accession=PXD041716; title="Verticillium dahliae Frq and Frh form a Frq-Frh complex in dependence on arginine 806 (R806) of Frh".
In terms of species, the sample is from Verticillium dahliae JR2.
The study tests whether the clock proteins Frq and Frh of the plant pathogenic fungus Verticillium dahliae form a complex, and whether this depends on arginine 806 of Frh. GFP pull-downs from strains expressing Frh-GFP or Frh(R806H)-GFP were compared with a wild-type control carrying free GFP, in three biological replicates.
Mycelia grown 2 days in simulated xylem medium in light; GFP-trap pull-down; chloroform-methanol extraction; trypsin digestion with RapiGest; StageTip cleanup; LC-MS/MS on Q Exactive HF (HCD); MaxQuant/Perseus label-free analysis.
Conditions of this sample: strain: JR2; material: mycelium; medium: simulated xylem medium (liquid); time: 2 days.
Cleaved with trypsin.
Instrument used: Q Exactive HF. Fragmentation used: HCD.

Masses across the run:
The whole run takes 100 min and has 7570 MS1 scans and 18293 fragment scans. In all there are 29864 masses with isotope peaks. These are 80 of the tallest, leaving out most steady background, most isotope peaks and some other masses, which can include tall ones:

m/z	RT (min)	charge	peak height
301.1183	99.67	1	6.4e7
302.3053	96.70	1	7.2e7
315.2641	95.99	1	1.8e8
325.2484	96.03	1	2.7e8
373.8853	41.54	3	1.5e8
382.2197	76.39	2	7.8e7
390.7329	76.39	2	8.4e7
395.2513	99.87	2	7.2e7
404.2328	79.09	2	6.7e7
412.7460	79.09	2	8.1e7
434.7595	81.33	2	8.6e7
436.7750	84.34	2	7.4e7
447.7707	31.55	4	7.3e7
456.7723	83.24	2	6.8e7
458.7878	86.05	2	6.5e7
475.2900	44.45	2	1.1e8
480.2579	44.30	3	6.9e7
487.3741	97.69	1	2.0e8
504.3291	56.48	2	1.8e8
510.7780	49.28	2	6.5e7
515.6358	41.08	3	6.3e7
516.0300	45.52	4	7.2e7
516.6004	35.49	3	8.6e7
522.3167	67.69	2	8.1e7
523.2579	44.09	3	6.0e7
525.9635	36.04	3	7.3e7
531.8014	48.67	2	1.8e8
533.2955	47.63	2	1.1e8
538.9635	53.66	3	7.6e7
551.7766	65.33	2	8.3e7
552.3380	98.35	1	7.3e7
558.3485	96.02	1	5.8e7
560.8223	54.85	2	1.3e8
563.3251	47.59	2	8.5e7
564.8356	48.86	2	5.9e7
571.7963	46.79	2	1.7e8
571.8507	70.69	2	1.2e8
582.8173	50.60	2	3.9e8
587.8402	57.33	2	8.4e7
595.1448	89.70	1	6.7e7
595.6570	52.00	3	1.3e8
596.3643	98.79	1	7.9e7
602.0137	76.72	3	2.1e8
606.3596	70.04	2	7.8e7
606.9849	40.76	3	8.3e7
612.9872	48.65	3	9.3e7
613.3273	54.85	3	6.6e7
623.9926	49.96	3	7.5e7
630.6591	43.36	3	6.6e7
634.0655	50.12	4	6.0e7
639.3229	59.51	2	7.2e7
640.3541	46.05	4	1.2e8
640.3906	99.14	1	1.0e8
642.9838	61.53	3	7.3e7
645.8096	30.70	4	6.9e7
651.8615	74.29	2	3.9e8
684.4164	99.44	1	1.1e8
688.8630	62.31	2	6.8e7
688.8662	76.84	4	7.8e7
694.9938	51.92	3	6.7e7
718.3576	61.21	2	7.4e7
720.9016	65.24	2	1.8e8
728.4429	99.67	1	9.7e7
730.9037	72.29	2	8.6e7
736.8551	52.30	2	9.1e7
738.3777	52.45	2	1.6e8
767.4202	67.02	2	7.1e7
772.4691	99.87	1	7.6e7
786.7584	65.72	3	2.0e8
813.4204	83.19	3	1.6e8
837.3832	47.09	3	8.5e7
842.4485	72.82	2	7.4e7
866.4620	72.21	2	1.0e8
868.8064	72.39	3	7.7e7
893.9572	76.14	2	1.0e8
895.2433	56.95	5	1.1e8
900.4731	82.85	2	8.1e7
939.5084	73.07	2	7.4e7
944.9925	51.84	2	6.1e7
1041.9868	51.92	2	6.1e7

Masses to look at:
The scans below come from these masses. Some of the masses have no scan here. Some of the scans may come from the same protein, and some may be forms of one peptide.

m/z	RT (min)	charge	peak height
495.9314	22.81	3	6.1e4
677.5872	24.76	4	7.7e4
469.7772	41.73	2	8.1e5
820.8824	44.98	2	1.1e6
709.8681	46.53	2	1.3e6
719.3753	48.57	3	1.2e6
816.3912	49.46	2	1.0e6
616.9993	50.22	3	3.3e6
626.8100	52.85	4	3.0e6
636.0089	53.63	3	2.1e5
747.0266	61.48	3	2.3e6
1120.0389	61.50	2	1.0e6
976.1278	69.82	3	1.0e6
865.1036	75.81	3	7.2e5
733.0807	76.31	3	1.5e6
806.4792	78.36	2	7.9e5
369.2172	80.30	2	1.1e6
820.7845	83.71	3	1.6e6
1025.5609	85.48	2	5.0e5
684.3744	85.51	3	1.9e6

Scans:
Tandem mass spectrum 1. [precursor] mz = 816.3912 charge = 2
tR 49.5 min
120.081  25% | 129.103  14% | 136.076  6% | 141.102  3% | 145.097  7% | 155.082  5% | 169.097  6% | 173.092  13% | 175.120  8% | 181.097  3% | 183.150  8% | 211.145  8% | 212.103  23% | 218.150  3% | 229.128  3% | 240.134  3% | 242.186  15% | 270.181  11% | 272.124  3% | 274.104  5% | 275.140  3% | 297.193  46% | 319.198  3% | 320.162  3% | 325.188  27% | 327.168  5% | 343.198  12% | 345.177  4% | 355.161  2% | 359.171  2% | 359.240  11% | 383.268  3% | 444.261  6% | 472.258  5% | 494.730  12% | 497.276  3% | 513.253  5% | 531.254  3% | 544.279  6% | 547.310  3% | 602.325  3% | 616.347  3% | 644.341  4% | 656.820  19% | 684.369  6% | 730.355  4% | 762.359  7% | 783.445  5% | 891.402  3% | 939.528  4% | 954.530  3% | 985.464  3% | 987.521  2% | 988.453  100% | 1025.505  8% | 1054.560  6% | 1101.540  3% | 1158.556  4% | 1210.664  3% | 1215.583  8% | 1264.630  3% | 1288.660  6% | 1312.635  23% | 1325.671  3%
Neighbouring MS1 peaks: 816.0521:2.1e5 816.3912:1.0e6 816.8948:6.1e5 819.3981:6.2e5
Assignment: TAFPGGIPEC(cam)GADALR
Posterior probability: 99%
Source protein: Valine--tRNA ligase, mitochondrial (VDGE_02335, A0A444RLI5)
Matched peaks: y9 at 988.453 | int PGGI at 325.188 | imm F at 120.081 | int PGG at 212.103 | y13 at 1312.635 | y13 2+ at 656.820 | b2 at 173.092 | y9 2+ at 494.730 | y3 at 359.240 | int IP-CO at 183.150 | int IP at 211.145 | y12 at 1215.583 | y1 at 175.120 | y7 at 762.359 | a2 at 145.097 | b2-H2O at 155.082 | y14 2+ at 730.355 | y11 at 1158.556 | b7 at 644.341 | b3 at 320.162 | y10 at 1101.540 | a7 at 616.347 | y8 at 891.402 | y6 at 602.325 | b6 at 531.254 | int FPGG at 359.171

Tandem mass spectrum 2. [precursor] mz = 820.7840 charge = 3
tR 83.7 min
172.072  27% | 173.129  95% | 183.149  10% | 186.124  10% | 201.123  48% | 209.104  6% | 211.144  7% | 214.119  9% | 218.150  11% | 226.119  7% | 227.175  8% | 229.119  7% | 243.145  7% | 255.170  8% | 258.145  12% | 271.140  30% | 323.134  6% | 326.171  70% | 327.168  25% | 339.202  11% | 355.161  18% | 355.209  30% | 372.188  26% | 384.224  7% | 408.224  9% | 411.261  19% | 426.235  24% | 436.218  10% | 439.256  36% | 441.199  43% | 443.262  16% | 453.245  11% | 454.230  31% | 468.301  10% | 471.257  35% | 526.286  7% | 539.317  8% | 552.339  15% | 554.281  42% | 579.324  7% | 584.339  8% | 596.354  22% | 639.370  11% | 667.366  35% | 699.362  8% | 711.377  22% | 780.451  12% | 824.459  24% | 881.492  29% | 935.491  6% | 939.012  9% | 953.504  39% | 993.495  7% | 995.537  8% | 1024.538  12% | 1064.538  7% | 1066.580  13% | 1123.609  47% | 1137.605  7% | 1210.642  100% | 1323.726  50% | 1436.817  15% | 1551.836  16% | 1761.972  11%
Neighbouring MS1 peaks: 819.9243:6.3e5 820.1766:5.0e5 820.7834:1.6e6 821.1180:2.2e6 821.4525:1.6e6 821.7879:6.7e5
Assignment: SLGNVIDPLDIISGIELDQLHAK
Posterior probability: 99%
Source protein: Valine--tRNA ligase, mitochondrial (VDGE_02335, A0A444RLI5)
Matched peaks: y11 at 1210.642 | a2 at 173.129 | int IDP at 326.171 | y12 at 1323.726 | b2 at 201.123 | y10 at 1123.609 | int DPLD at 441.199 | y8 at 953.504 | int IDPL at 439.256 | b5 at 471.257 | b5-NH3 at 454.230 | y3 at 355.209 | int GNV at 271.140 | y16 2+ at 881.492 | int GN at 172.072 | b4 at 372.188 | y7 at 824.459 | y5 at 596.354 | y6 at 711.377 | b4-NH3 at 355.161 | a5 at 443.262 | y14 at 1551.836 | int PLDII at 552.339 | y13 at 1436.817 | y9 at 1066.580 | b10 at 1024.538 | b3 at 258.145 | int PLDIIS at 639.370 | b5-H2O at 453.245 | y2 at 218.150 | y16 at 1761.972 | int PL-CO at 183.149 | int NV-CO at 186.124 | y17 2+ at 939.012 | int NV at 214.119 | y18 2+ at 995.537 | int II at 227.175 | b6 at 584.339 | b7 at 699.362 | b11 at 1137.605 | int ID at 229.119 | y5-NH3 at 579.324 | int PL at 211.144 | int LGNV at 384.224 | int HA at 209.104 | y8-H2O at 935.491

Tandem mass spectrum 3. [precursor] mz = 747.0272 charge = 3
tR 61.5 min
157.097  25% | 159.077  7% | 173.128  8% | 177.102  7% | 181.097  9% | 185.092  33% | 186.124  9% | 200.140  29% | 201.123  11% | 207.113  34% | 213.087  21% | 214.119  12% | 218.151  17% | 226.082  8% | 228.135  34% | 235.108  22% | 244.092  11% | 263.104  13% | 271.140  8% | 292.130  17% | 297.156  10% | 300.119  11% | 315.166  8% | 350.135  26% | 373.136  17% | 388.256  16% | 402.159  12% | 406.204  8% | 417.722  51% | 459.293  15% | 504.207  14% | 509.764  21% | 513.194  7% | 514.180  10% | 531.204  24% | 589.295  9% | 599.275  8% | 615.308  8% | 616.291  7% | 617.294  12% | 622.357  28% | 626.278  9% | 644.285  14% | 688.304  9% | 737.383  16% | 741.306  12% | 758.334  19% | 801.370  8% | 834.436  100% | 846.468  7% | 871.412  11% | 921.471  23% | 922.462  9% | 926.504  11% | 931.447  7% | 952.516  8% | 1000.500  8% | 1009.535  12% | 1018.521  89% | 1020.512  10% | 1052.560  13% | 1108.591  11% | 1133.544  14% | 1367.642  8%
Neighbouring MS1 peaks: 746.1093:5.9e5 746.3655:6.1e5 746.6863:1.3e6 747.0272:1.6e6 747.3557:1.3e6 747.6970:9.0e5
Assignment: ASNEEINISFDPSPDYAGIAK selected as M+1
Posterior probability: 99%
Source protein: Uncharacterized protein (BJF96_g3216, A0A2J8F4F9)
Matched peaks: y8 at 834.436 | y10 at 1018.521 | y8 2+ at 417.722 | int SF-CO at 207.113 | int IN at 228.135 | int PS at 185.092 | y2-H2O at 200.140 | y6 at 622.357 | int SFD at 350.135 | int PS-CO at 157.097 | b5 at 531.204 | y9 at 921.471 | int SF at 235.108 | y10 2+ at 509.764 | int DP at 213.087 | b7 at 758.334 | int NEE at 373.136 | int YAG at 292.130 | y2 at 218.151 | y7 at 737.383 | y4 at 388.256 | y5 at 459.293 | int PDYAG at 504.207 | b6 at 644.285 | y11 at 1133.544 | int FD at 263.104 | int PDYAGI at 617.294 | b7-NH3 at 741.306 | b4 at 402.159 | int NE at 244.092 | b8 at 871.412 | int DPS at 300.119 | y2-NH3 at 201.123 | b5-NH3 at 514.180 | int NIS-H2O at 297.156 | b6-H2O at 626.278 | y10-H2O at 1000.500 | int NE-H2O at 226.082 | y13 at 1367.642 | int NIS at 315.166 | a6 at 616.291 | b2 at 159.077 | b5-H2O at 513.194

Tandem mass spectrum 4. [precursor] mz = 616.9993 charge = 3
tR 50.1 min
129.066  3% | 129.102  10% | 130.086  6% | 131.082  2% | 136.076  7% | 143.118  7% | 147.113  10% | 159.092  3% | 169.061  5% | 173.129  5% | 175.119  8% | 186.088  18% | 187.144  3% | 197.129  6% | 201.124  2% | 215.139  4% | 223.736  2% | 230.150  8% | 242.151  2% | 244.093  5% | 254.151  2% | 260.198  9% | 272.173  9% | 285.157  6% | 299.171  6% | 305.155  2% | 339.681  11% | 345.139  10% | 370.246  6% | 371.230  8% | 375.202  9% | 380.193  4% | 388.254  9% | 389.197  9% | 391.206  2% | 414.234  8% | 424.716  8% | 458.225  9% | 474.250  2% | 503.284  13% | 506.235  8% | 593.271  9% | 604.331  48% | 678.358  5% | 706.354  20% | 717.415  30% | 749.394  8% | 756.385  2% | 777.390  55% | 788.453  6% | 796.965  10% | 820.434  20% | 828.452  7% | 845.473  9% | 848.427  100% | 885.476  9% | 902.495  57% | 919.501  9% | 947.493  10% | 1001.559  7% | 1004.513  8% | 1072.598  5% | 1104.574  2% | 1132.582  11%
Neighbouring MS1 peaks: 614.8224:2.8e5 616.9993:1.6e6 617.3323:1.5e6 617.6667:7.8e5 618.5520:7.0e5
Assignment: YRADSLAAVGQITDQLK
Posterior probability: 99%
Source protein: Uncharacterized protein (BJF96_g3216, A0A2J8F4F9)
Matched peaks: b8 at 848.427 | y8 at 902.495 | b7 at 777.390 | y5 at 604.331 | y6 at 717.415 | a8 at 820.434 | b6 at 706.354 | int GQ at 186.088 | y4 at 503.284 | b11 at 1132.582 | b9 at 947.493 | int TDQ at 345.139 | y1-H2O at 129.102 | y1 at 147.113 | int QITD at 458.225 | y8-NH3 at 885.476 | b7 2+ at 389.197 | y2 at 260.198 | y7 at 845.473 | y3 at 388.254 | b5 at 593.271 | a9 at 919.501 | b10 at 1004.513 | y3-NH3 at 371.230 | b4 at 506.235 | y7-H2O 2+ at 414.234 | a7 at 749.394 | b8 2+ at 424.716 | y7-NH3 at 828.452 | imm Y at 136.076 | y9 at 1001.559 | y3-H2O at 370.246 | y1-NH3 at 130.086 | int VGQ at 285.157 | int IT-H2O at 197.129 | int GQI at 299.171 | int DQ at 244.093 | int SL-CO at 173.129 | y10 at 1072.598 | a6 at 678.358 | int IT at 215.139 | b7-H2O 2+ at 380.193 | int IT-CO at 187.144 | int QI at 242.151 | b3 at 391.206 | int SL at 201.124 | a11 at 1104.574 | b9 2+ at 474.250

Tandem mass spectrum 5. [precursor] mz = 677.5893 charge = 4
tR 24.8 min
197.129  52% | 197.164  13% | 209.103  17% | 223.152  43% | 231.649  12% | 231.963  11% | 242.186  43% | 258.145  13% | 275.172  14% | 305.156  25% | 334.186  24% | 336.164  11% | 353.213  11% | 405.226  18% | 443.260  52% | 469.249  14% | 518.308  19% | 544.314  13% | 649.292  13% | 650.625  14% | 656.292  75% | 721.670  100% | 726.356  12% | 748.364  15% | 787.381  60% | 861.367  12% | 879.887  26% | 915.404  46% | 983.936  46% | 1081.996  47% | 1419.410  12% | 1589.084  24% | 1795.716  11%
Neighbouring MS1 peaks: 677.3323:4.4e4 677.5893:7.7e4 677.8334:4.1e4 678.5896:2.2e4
Assignment: no confident match

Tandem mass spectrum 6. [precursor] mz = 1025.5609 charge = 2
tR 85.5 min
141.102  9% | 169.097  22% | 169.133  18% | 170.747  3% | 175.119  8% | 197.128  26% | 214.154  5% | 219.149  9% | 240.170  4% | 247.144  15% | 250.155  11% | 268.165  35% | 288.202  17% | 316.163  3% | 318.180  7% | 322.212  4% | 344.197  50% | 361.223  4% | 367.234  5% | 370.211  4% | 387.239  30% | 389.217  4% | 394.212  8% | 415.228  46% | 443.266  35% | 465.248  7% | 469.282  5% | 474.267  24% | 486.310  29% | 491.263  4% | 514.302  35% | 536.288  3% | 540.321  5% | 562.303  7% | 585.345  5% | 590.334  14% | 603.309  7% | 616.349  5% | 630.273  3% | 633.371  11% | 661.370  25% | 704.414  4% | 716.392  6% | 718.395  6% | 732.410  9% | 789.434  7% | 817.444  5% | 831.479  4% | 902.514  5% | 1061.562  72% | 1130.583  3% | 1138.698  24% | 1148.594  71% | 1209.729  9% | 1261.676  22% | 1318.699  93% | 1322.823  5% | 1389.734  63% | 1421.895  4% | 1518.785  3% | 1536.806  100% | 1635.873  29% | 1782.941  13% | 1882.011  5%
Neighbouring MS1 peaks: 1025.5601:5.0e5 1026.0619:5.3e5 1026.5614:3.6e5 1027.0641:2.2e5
Assignment: APVFVFAGLSPFTLEGELR
Posterior probability: 99%
Source protein: Uncharacterized protein (BJF96_g3216, A0A2J8F4F9)
Matched peaks: y14 at 1536.806 | y12 at 1318.699 | y9 at 1061.562 | y10 at 1148.594 | y13 at 1389.734 | int PVF at 344.197 | int PVFV at 443.266 | b3 at 268.165 | b5 at 514.302 | a5 at 486.310 | y15 at 1635.873 | int PV at 197.128 | b6 at 661.370 | y4 at 474.267 | b2 at 169.097 | y11 at 1261.676 | int PV-CO at 169.133 | y2 at 288.202 | int VF at 247.144 | int PVFVF at 590.334 | y16 at 1782.941 | b3-H2O at 250.155 | a6 at 633.371 | a2 at 141.102 | b7 at 732.410 | int VF-CO at 219.149 | int FVF at 394.212 | y1 at 175.119 | b8 at 789.434 | int FVFA at 465.248 | int VFA at 318.180 | y5 at 603.309 | y6 at 716.392 | y7 at 817.444 | y17 at 1882.011 | b9 at 902.514 | a3 at 240.170 | a7 at 704.414 | int FAGL at 389.217 | y14-H2O at 1518.785 | y10-H2O at 1130.583

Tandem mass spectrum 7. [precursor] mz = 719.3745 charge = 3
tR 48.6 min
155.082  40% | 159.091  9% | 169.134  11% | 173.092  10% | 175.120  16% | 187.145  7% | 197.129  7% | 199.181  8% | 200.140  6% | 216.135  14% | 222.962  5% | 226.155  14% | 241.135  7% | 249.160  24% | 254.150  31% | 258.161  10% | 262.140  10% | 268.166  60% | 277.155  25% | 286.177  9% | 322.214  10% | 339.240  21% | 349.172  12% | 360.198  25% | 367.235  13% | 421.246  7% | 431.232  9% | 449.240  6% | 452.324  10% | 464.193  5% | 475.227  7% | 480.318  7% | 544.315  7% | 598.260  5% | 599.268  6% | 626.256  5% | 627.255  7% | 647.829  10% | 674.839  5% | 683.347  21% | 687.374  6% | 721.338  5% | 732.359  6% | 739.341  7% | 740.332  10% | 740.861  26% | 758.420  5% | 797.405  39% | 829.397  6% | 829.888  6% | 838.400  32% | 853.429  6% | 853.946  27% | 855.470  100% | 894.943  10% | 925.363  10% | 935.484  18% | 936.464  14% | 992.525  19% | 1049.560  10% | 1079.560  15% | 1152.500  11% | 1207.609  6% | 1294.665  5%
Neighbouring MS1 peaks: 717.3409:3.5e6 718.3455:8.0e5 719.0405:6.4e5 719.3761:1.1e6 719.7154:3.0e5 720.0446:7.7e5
Assignment: ATIYLIDASQSHPALVDNAR selected as M+1
Posterior probability: 99%
Source protein: Xaa-Pro aminopeptidase (BJF96_g3182, A0A2J8E1C8)
Matched peaks: y8 at 855.470 | b3-H2O at 268.166 | b2-H2O at 155.082 | y15 2+ at 797.405 | y16 2+ at 853.946 | y14 2+ at 740.861 | y3 at 360.198 | int IY at 277.155 | int IY-CO at 249.160 | y13 2+ at 683.347 | y9 at 992.525 | y17 2+ at 935.484 | y1 at 175.120 | y10 at 1079.560 | y12 2+ at 647.829 | b2 at 173.092 | b4-H2O at 431.232 | b3 at 286.177 | y4 at 475.227 | a4 at 421.246 | b5-H2O at 544.315 | b4 at 449.240 | y6 at 687.374 | y11 at 1207.609 | y7 at 758.420 | y13-NH3 2+ at 674.839 | y12 at 1294.665

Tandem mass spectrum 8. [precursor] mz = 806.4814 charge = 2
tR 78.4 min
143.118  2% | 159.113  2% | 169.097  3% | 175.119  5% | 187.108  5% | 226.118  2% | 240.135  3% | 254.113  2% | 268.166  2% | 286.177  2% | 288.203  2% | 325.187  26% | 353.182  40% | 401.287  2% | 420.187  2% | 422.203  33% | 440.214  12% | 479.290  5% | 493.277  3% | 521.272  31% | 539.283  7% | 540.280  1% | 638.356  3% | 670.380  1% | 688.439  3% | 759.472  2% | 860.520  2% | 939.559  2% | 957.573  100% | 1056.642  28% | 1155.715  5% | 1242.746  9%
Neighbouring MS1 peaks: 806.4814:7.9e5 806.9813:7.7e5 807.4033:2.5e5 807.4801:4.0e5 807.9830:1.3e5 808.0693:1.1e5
Assignment: QAAVSVVPTASSLIIR
Posterior probability: 99%
Source protein: 60S ribosomal protein L12 (BJF96_g9574, A0A2J8F005)
Matched peaks: y9 at 957.573 | b4-NH3 at 353.182 | y10 at 1056.642 | b5-NH3 at 440.214 | y12 at 1242.746 | b6-NH3 at 539.283 | y9 2+ at 479.290 | y11 at 1155.715 | y1 at 175.119 | int VS at 187.108 | int VS-H2O at 169.097 | b7-NH3 at 638.356 | y6 at 688.439 | y2 at 288.203 | b3-NH3 at 254.113 | y7 at 759.472 | y9-H2O at 939.559 | y8 at 860.520 | int VSV-H2O at 268.166 | int VSV at 286.177 | y3 at 401.287 | int VS-CO at 159.113

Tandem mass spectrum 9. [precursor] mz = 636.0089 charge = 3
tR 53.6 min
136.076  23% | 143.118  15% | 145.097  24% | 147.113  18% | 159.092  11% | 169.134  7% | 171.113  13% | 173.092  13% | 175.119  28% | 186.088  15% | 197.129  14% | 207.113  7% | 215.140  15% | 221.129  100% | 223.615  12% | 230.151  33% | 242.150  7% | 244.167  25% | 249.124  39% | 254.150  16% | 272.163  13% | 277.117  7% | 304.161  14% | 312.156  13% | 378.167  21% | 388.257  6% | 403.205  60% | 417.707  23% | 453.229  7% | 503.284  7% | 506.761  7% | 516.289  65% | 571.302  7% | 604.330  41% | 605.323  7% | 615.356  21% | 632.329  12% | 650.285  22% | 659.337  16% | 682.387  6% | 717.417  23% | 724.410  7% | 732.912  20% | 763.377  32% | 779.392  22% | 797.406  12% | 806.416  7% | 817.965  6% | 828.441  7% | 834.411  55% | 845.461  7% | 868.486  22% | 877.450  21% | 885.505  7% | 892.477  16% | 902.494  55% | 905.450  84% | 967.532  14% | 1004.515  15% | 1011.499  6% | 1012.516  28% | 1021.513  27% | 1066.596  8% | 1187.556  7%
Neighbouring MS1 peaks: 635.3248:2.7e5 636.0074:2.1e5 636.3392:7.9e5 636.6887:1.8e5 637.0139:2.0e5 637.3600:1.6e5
Assignment: (cam)-YRADSLAAVGQITDQLK
Posterior probability: 40%
Next best: YRAD(cam)SLAAVGQITDQLK (prob. 10%)
Too few site-determining ions to place the modification firmly.
Source protein: Uncharacterized protein (BJF96_g3216, A0A2J8F4F9), if the peptide is right
Matched peaks, taking the likeliest candidate: b8 at 905.450 | y8 at 902.494 | b7 at 834.411 | y5 at 604.330 | b6 at 763.377 | y6 at 717.417 | b7 2+ at 417.707 | imm Y at 136.076 | b5 at 650.285 | a8 at 877.450 | y1 at 147.113 | int SLA-H2O at 254.150 | b9 at 1004.515 | int SLA at 272.163 | a7 at 806.416 | int AAV at 242.150 | y4 at 503.284 | b8 2+ at 453.229 | y7-NH3 at 828.441 | y3 at 388.257

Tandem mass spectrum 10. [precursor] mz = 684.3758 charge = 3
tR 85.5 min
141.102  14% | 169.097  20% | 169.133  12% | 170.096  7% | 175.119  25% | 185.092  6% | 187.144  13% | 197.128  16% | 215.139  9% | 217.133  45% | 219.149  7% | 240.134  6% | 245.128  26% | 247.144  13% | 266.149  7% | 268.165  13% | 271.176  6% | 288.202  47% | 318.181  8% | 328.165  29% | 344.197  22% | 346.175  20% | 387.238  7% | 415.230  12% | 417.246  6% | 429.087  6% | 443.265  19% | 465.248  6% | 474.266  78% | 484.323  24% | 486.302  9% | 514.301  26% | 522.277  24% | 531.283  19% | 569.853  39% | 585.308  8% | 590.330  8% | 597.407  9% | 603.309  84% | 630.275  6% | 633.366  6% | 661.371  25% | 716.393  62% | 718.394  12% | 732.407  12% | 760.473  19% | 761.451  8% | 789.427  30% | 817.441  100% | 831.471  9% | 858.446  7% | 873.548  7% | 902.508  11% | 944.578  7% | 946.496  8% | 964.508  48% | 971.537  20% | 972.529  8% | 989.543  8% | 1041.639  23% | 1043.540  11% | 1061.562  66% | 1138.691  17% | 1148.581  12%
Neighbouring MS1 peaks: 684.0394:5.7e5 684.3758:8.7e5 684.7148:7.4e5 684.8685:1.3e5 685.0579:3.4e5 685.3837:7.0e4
Assignment: APVFVFAGLSPFTLEGELR selected as M+1
Posterior probability: 99%
Source protein: Uncharacterized protein (BJF96_g3216, A0A2J8F4F9)
Matched peaks: y7 at 817.441 | y5 at 603.309 | y4 at 474.266 | y9 at 1061.562 | y6 at 716.393 | y8 at 964.508 | y2 at 288.202 | int PF-CO at 217.133 | b8 at 789.427 | int PFT-H2O at 328.165 | b5 at 514.301 | int PF at 245.128 | b6 at 661.371 | y1 at 175.119 | y9-H2O 2+ at 522.277 | int PVF at 344.197 | b2 at 169.097 | int PFT at 346.175 | b10-H2O at 971.537 | int PVFV at 443.265 | y9 2+ at 531.283 | int PV at 197.128 | a2 at 141.102 | b3 at 268.165 | int TL-CO at 187.144 | int VF at 247.144 | int PV-CO at 169.133 | b7 at 732.407 | b4 at 415.230 | b9 at 902.508 | int TL at 215.139 | y8-H2O at 946.496 | b10 at 989.543 | int VFA at 318.181 | int PVFVF at 590.330 | a4 at 387.238 | int VF-CO at 219.149 | y2-NH3 at 271.176 | y3 at 417.246 | int FVFA at 465.248 | int SP at 185.092

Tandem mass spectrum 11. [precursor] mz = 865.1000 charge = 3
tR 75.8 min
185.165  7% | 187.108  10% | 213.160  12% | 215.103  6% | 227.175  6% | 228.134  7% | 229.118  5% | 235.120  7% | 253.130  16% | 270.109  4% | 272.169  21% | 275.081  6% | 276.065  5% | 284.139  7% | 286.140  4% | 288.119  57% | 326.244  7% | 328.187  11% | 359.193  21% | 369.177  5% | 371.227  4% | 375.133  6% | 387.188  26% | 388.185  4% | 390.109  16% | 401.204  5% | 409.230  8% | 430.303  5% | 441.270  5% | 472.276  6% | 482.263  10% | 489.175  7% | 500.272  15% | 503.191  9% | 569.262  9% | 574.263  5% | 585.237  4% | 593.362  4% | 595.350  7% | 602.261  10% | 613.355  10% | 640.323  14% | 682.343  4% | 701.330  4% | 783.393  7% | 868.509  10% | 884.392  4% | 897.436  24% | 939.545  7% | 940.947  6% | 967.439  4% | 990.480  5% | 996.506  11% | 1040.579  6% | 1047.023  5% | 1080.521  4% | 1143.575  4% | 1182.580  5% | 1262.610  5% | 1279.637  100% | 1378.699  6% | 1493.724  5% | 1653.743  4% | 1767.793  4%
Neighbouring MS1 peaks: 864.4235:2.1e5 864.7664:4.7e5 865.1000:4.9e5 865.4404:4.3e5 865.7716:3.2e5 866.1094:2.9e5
Assignment: TADVILVLNC(cam)DVPWVNTLC(cam)HPR selected as M+1
Posterior probability: 90%
Source protein: Uncharacterized protein (BJF96_g3216, A0A2J8F4F9)
Matched peaks: y10 at 1279.637 | b3 at 288.119 | b4 at 387.188 | y7 at 897.436 | a4 at 359.193 | y2 at 272.169 | int NC(cam)D at 390.109 | b5 at 500.272 | y10 2+ at 640.323 | int VI at 213.160 | int DVI at 328.187 | y8 at 996.506 | b5-H2O at 482.263 | b6 at 613.355 | int DV-CO at 187.108 | y4 at 569.262 | int LNC(cam)D at 503.191 | y3 at 409.230 | int LN at 228.134 | int NC(cam)DV at 489.175 | b6-H2O at 595.350 | int HP at 235.120 | int VI-CO at 185.165 | int VIL at 326.244 | int PW at 284.139 | y6 at 783.393 | b9 at 939.545 | int NC(cam) at 275.081 | a5 at 472.276 | int IL at 227.175 | y11 at 1378.699 | y15 2+ at 940.947 | int C(cam)DV at 375.133 | int DV at 215.103 | y12 at 1493.724 | y17 2+ at 1047.023 | y9 at 1182.580 | b4-H2O at 369.177 | y16 2+ at 990.480 | int DVIL at 441.270 | y10-NH3 at 1262.610 | int C(cam)D at 276.065 | y13 at 1653.743 | y14 2+ at 884.392 | y5 at 682.343 | int ADV at 286.140 | y14 at 1767.793 | b3-H2O at 270.109

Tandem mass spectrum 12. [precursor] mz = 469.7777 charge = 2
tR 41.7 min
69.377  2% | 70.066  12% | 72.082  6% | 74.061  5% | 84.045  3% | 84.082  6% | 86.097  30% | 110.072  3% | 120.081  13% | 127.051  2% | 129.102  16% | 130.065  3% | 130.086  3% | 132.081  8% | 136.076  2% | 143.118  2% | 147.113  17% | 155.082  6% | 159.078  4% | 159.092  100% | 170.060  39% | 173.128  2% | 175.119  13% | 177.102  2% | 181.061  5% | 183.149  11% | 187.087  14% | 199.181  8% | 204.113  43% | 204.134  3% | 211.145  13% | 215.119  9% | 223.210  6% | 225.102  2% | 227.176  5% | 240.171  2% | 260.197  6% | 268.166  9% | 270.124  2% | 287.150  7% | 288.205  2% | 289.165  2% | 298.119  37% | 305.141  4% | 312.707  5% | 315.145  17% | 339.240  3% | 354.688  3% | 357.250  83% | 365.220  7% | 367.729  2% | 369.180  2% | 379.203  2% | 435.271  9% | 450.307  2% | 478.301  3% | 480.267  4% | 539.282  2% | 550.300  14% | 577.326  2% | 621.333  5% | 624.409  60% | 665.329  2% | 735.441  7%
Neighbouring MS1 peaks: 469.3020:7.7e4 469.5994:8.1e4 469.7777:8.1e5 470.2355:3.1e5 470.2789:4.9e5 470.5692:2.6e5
Assignment: WQPGIPLK
Posterior probability: 98%
Source protein: Importin N-terminal domain-containing protein (VDGE_05382, A0A444RU04)
Matched peaks: imm W at 159.092 | y3 at 357.250 | y6 at 624.409 | b2-NH3 at 298.119 | imm L/I at 86.097 | y1 at 147.113 | b2 at 315.145 | y1-H2O at 129.102 | int IP at 211.145 | imm P at 70.066 | int IP-CO at 183.149 | int PGI at 268.166 | a2 at 287.150 | y7-NH3 at 735.441 | int PGIP at 365.220 | int PG at 155.082 | y2 at 260.197 | imm K-NH3 at 84.082 | y6 2+ at 312.707 | y3-H2O at 339.240 | int PGIPL at 478.301 | y1-NH3 at 130.086 | imm Q-NH3 at 84.045

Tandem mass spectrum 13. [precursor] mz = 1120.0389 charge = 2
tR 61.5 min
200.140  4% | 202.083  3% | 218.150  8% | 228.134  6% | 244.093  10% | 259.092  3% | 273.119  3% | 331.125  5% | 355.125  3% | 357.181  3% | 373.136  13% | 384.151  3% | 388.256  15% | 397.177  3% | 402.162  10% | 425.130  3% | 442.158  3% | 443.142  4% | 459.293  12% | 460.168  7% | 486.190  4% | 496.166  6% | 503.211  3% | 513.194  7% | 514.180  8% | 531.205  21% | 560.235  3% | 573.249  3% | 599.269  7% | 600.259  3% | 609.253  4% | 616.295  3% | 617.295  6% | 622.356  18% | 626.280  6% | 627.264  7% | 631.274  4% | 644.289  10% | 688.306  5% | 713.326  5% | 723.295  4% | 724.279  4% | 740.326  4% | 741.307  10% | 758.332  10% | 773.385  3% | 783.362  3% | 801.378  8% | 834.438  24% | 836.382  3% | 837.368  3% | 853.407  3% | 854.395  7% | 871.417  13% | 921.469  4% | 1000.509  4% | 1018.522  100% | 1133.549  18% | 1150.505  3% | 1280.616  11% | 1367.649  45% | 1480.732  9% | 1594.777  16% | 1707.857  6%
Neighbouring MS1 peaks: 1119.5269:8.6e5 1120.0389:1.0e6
Assignment: ASNEEINISFDPSPDYAGIAK selected as M+1
Posterior probability: 99%
Source protein: Uncharacterized protein (BJF96_g3216, A0A2J8F4F9)
Matched peaks: y10 at 1018.522 | y13 at 1367.649 | y8 at 834.438 | b5 at 531.205 | y6 at 622.356 | y11 at 1133.549 | y15 at 1594.777 | y4 at 388.256 | int NEE at 373.136 | b8 at 871.417 | y5 at 459.293 | y12 at 1280.616 | b7 at 758.332 | b7-NH3 at 741.307 | b6 at 644.289 | b4 at 402.162 | int NE at 244.093 | y14 at 1480.732 | y2 at 218.150 | b5-NH3 at 514.180 | b5-H2O at 513.194 | b8-NH3 at 854.395 | b6-NH3 at 627.264 | int SNEE at 460.168 | int IN at 228.134 | b6-H2O at 626.280 | y16 at 1707.857 | int PDYAGI at 617.295 | int SNE at 331.125 | int PSPDYA at 631.274 | y10-H2O at 1000.509 | y9 at 921.469 | b7-H2O at 740.326 | y2-H2O at 200.140 | int EE at 259.092 | b8-H2O at 853.407 | b3 at 273.119 | int NEE-H2O at 355.125 | a6 at 616.295 | int SN at 202.083 | a5 at 503.211 | b4-H2O at 384.151 | int PSPDY at 560.235

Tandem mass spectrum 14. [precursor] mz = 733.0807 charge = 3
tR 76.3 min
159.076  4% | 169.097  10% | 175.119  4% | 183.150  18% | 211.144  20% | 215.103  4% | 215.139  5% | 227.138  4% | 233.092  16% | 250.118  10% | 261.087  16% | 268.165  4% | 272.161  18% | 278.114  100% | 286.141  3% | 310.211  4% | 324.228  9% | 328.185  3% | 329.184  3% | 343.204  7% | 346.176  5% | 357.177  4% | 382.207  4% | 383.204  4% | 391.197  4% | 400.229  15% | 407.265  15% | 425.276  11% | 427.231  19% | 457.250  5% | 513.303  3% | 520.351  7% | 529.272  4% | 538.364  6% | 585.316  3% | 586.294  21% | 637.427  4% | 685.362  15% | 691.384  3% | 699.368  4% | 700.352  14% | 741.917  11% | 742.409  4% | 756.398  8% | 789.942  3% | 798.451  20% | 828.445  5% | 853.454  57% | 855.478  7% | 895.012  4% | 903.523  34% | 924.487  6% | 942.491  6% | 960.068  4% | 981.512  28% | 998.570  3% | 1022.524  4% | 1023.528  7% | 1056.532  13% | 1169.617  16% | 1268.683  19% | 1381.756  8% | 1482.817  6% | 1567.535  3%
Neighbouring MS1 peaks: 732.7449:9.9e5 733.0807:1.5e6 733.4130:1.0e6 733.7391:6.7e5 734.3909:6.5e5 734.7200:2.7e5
Assignment: YNIPILTIVLNNKGWNAPR selected as M+1
Posterior probability: 99%
Source protein: Uncharacterized protein (BJF96_g3216, A0A2J8F4F9)
Matched peaks: b2 at 278.114 | y16 2+ at 903.523 | int IP at 211.144 | y14 2+ at 798.451 | y11 at 1268.683 | int IP-CO at 183.150 | b2-NH3 at 261.087 | y10 at 1169.617 | y6 at 700.352 | y9 at 1056.532 | y13 2+ at 741.917 | int PILT at 425.276 | a2 at 250.118 | int AP at 169.097 | int IPI at 324.228 | y12 at 1381.756 | y3 at 343.204 | y13 at 1482.817 | y8 at 942.491 | int LT at 215.139 | y7 at 828.445 | y4 at 457.250 | y1 at 175.119 | b3 at 391.197 | y16-NH3 2+ at 895.012 | y17 2+ at 960.068 | int PILTIV at 637.427 | y12 2+ at 691.384 | y14-NH3 2+ at 789.942 | y10 2+ at 585.316

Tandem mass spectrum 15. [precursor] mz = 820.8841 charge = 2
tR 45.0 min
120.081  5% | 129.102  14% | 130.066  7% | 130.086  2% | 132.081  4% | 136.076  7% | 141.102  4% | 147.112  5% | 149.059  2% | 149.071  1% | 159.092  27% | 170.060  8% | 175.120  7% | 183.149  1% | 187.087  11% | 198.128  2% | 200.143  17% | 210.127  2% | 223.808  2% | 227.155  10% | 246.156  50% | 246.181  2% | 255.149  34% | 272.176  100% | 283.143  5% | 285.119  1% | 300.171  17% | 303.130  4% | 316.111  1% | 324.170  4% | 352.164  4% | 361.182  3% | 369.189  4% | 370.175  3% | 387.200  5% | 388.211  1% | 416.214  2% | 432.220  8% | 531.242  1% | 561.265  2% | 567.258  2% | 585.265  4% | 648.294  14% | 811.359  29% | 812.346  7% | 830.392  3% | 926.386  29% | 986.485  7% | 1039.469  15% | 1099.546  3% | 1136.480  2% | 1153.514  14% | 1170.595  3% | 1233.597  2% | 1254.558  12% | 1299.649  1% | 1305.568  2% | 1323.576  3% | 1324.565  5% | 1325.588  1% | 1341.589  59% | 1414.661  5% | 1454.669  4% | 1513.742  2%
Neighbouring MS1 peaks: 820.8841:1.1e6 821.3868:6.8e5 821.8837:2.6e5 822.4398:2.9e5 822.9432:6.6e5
Assignment: WISTNLDYSEADAR
Posterior probability: 99%
Source protein: Ca3427-like PBP 2 domain-containing protein (BJF96_g9356, A0AA45AHQ4)
Matched peaks: a2 at 272.176 | y12 at 1341.589 | y2 at 246.156 | y7 at 811.359 | y8 at 926.386 | imm W at 159.092 | b2 at 300.171 | y9 at 1039.469 | y10 at 1153.514 | y6 at 648.294 | y11 at 1254.558 | y4 at 432.220 | y1 at 175.120 | imm Y at 136.076 | y12-NH3 at 1324.565 | b3 at 387.200 | y13 at 1454.669 | b5-NH3 at 585.265 | int STN at 303.130 | b3-H2O at 369.189 | y3 at 361.182 | y12-H2O at 1323.576 | y5 at 561.265 | int ISTN at 416.214 | y10-NH3 at 1136.480 | int STN-H2O at 285.119

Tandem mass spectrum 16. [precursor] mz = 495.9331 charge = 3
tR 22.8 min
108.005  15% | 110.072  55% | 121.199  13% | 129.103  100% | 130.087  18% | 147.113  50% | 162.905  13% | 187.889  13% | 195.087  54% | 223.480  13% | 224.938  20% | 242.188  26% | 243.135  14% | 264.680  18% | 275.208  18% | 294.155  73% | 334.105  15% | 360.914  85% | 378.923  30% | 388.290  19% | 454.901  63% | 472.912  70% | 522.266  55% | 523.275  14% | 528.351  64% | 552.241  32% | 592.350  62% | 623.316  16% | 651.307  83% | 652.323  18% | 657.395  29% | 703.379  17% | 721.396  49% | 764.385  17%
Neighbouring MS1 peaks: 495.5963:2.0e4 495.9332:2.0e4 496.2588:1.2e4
Assignment: VGHVEELEGM(ox)LKK selected as M+1
Posterior probability: 99%
Source protein: Uncharacterized protein (BJF96_g3216, A0A2J8F4F9)
Matched peaks: a2 at 129.103 | b6 at 651.307 | b3 at 294.155 | y5-CH4SO at 528.351 | y5 at 592.350 | imm H at 110.072 | b5 at 522.266 | int GH at 195.087 | y1 at 147.113 | y6 at 721.396 | y6-CH4SO at 657.395 | int LK at 242.188 | y3 at 388.290 | y1-NH3 at 130.087 | y2 at 275.208 | b7 at 764.385 | y6-H2O at 703.379 | a6 at 623.316 | int EGM(ox) at 334.105 | int EL at 243.135

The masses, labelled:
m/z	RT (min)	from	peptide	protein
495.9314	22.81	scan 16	VGHVEELEGM(ox)LKK selected as M+1	Uncharacterized protein (A0A2J8F4F9)
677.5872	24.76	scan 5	not assigned	-
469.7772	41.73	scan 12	WQPGIPLK	Importin N-terminal domain-containing protein (A0A444RU04)
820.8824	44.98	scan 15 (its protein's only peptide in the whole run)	WISTNLDYSEADAR	Ca3427-like PBP 2 domain-containing protein (A0AA45AHQ4) (rests on one peptide)
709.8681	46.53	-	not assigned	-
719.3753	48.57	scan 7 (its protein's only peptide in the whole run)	ATIYLIDASQSHPALVDNAR selected as M+1	Xaa-Pro aminopeptidase (A0A2J8E1C8) (rests on one peptide)
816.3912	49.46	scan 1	TAFPGGIPEC(cam)GADALR	Valine--tRNA ligase, mitochondrial (A0A444RLI5)
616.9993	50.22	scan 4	YRADSLAAVGQITDQLK	Uncharacterized protein (A0A2J8F4F9)
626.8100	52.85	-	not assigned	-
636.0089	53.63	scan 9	(cam)-YRADSLAAVGQITDQLK (only a guess)	Uncharacterized protein (A0A2J8F4F9), if the peptide is right
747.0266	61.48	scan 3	ASNEEINISFDPSPDYAGIAK selected as M+1	Uncharacterized protein (A0A2J8F4F9)
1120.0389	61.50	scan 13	ASNEEINISFDPSPDYAGIAK selected as M+1	Uncharacterized protein (A0A2J8F4F9)
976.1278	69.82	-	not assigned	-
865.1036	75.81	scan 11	TADVILVLNC(cam)DVPWVNTLC(cam)HPR selected as M+1	Uncharacterized protein (A0A2J8F4F9)
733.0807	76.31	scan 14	YNIPILTIVLNNKGWNAPR selected as M+1	Uncharacterized protein (A0A2J8F4F9)
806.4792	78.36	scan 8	QAAVSVVPTASSLIIR	60S ribosomal protein L12 (A0A2J8F005)
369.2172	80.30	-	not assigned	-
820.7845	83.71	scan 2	SLGNVIDPLDIISGIELDQLHAK	Valine--tRNA ligase, mitochondrial (A0A444RLI5)
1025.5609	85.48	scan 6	APVFVFAGLSPFTLEGELR	Uncharacterized protein (A0A2J8F4F9)
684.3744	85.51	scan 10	APVFVFAGLSPFTLEGELR selected as M+1	Uncharacterized protein (A0A2J8F4F9)

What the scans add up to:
- Scans 1 and 2: 2 peptides of Valine--tRNA ligase, mitochondrial (VDGE_02335, A0A444RLI5). These scans cover residues 639-661 and 681-696 of its 1135 residues.
- Scans 3, 4, 6, 10, 11, 13, 14 and 16: 6 peptides of Uncharacterized protein (BJF96_g3216, A0A2J8F4F9). These scans cover residues 64-82, 245-266, 294-310, 452-470, 485-505 and 517-529 of its 550 residues. Scan 9 may belong here too.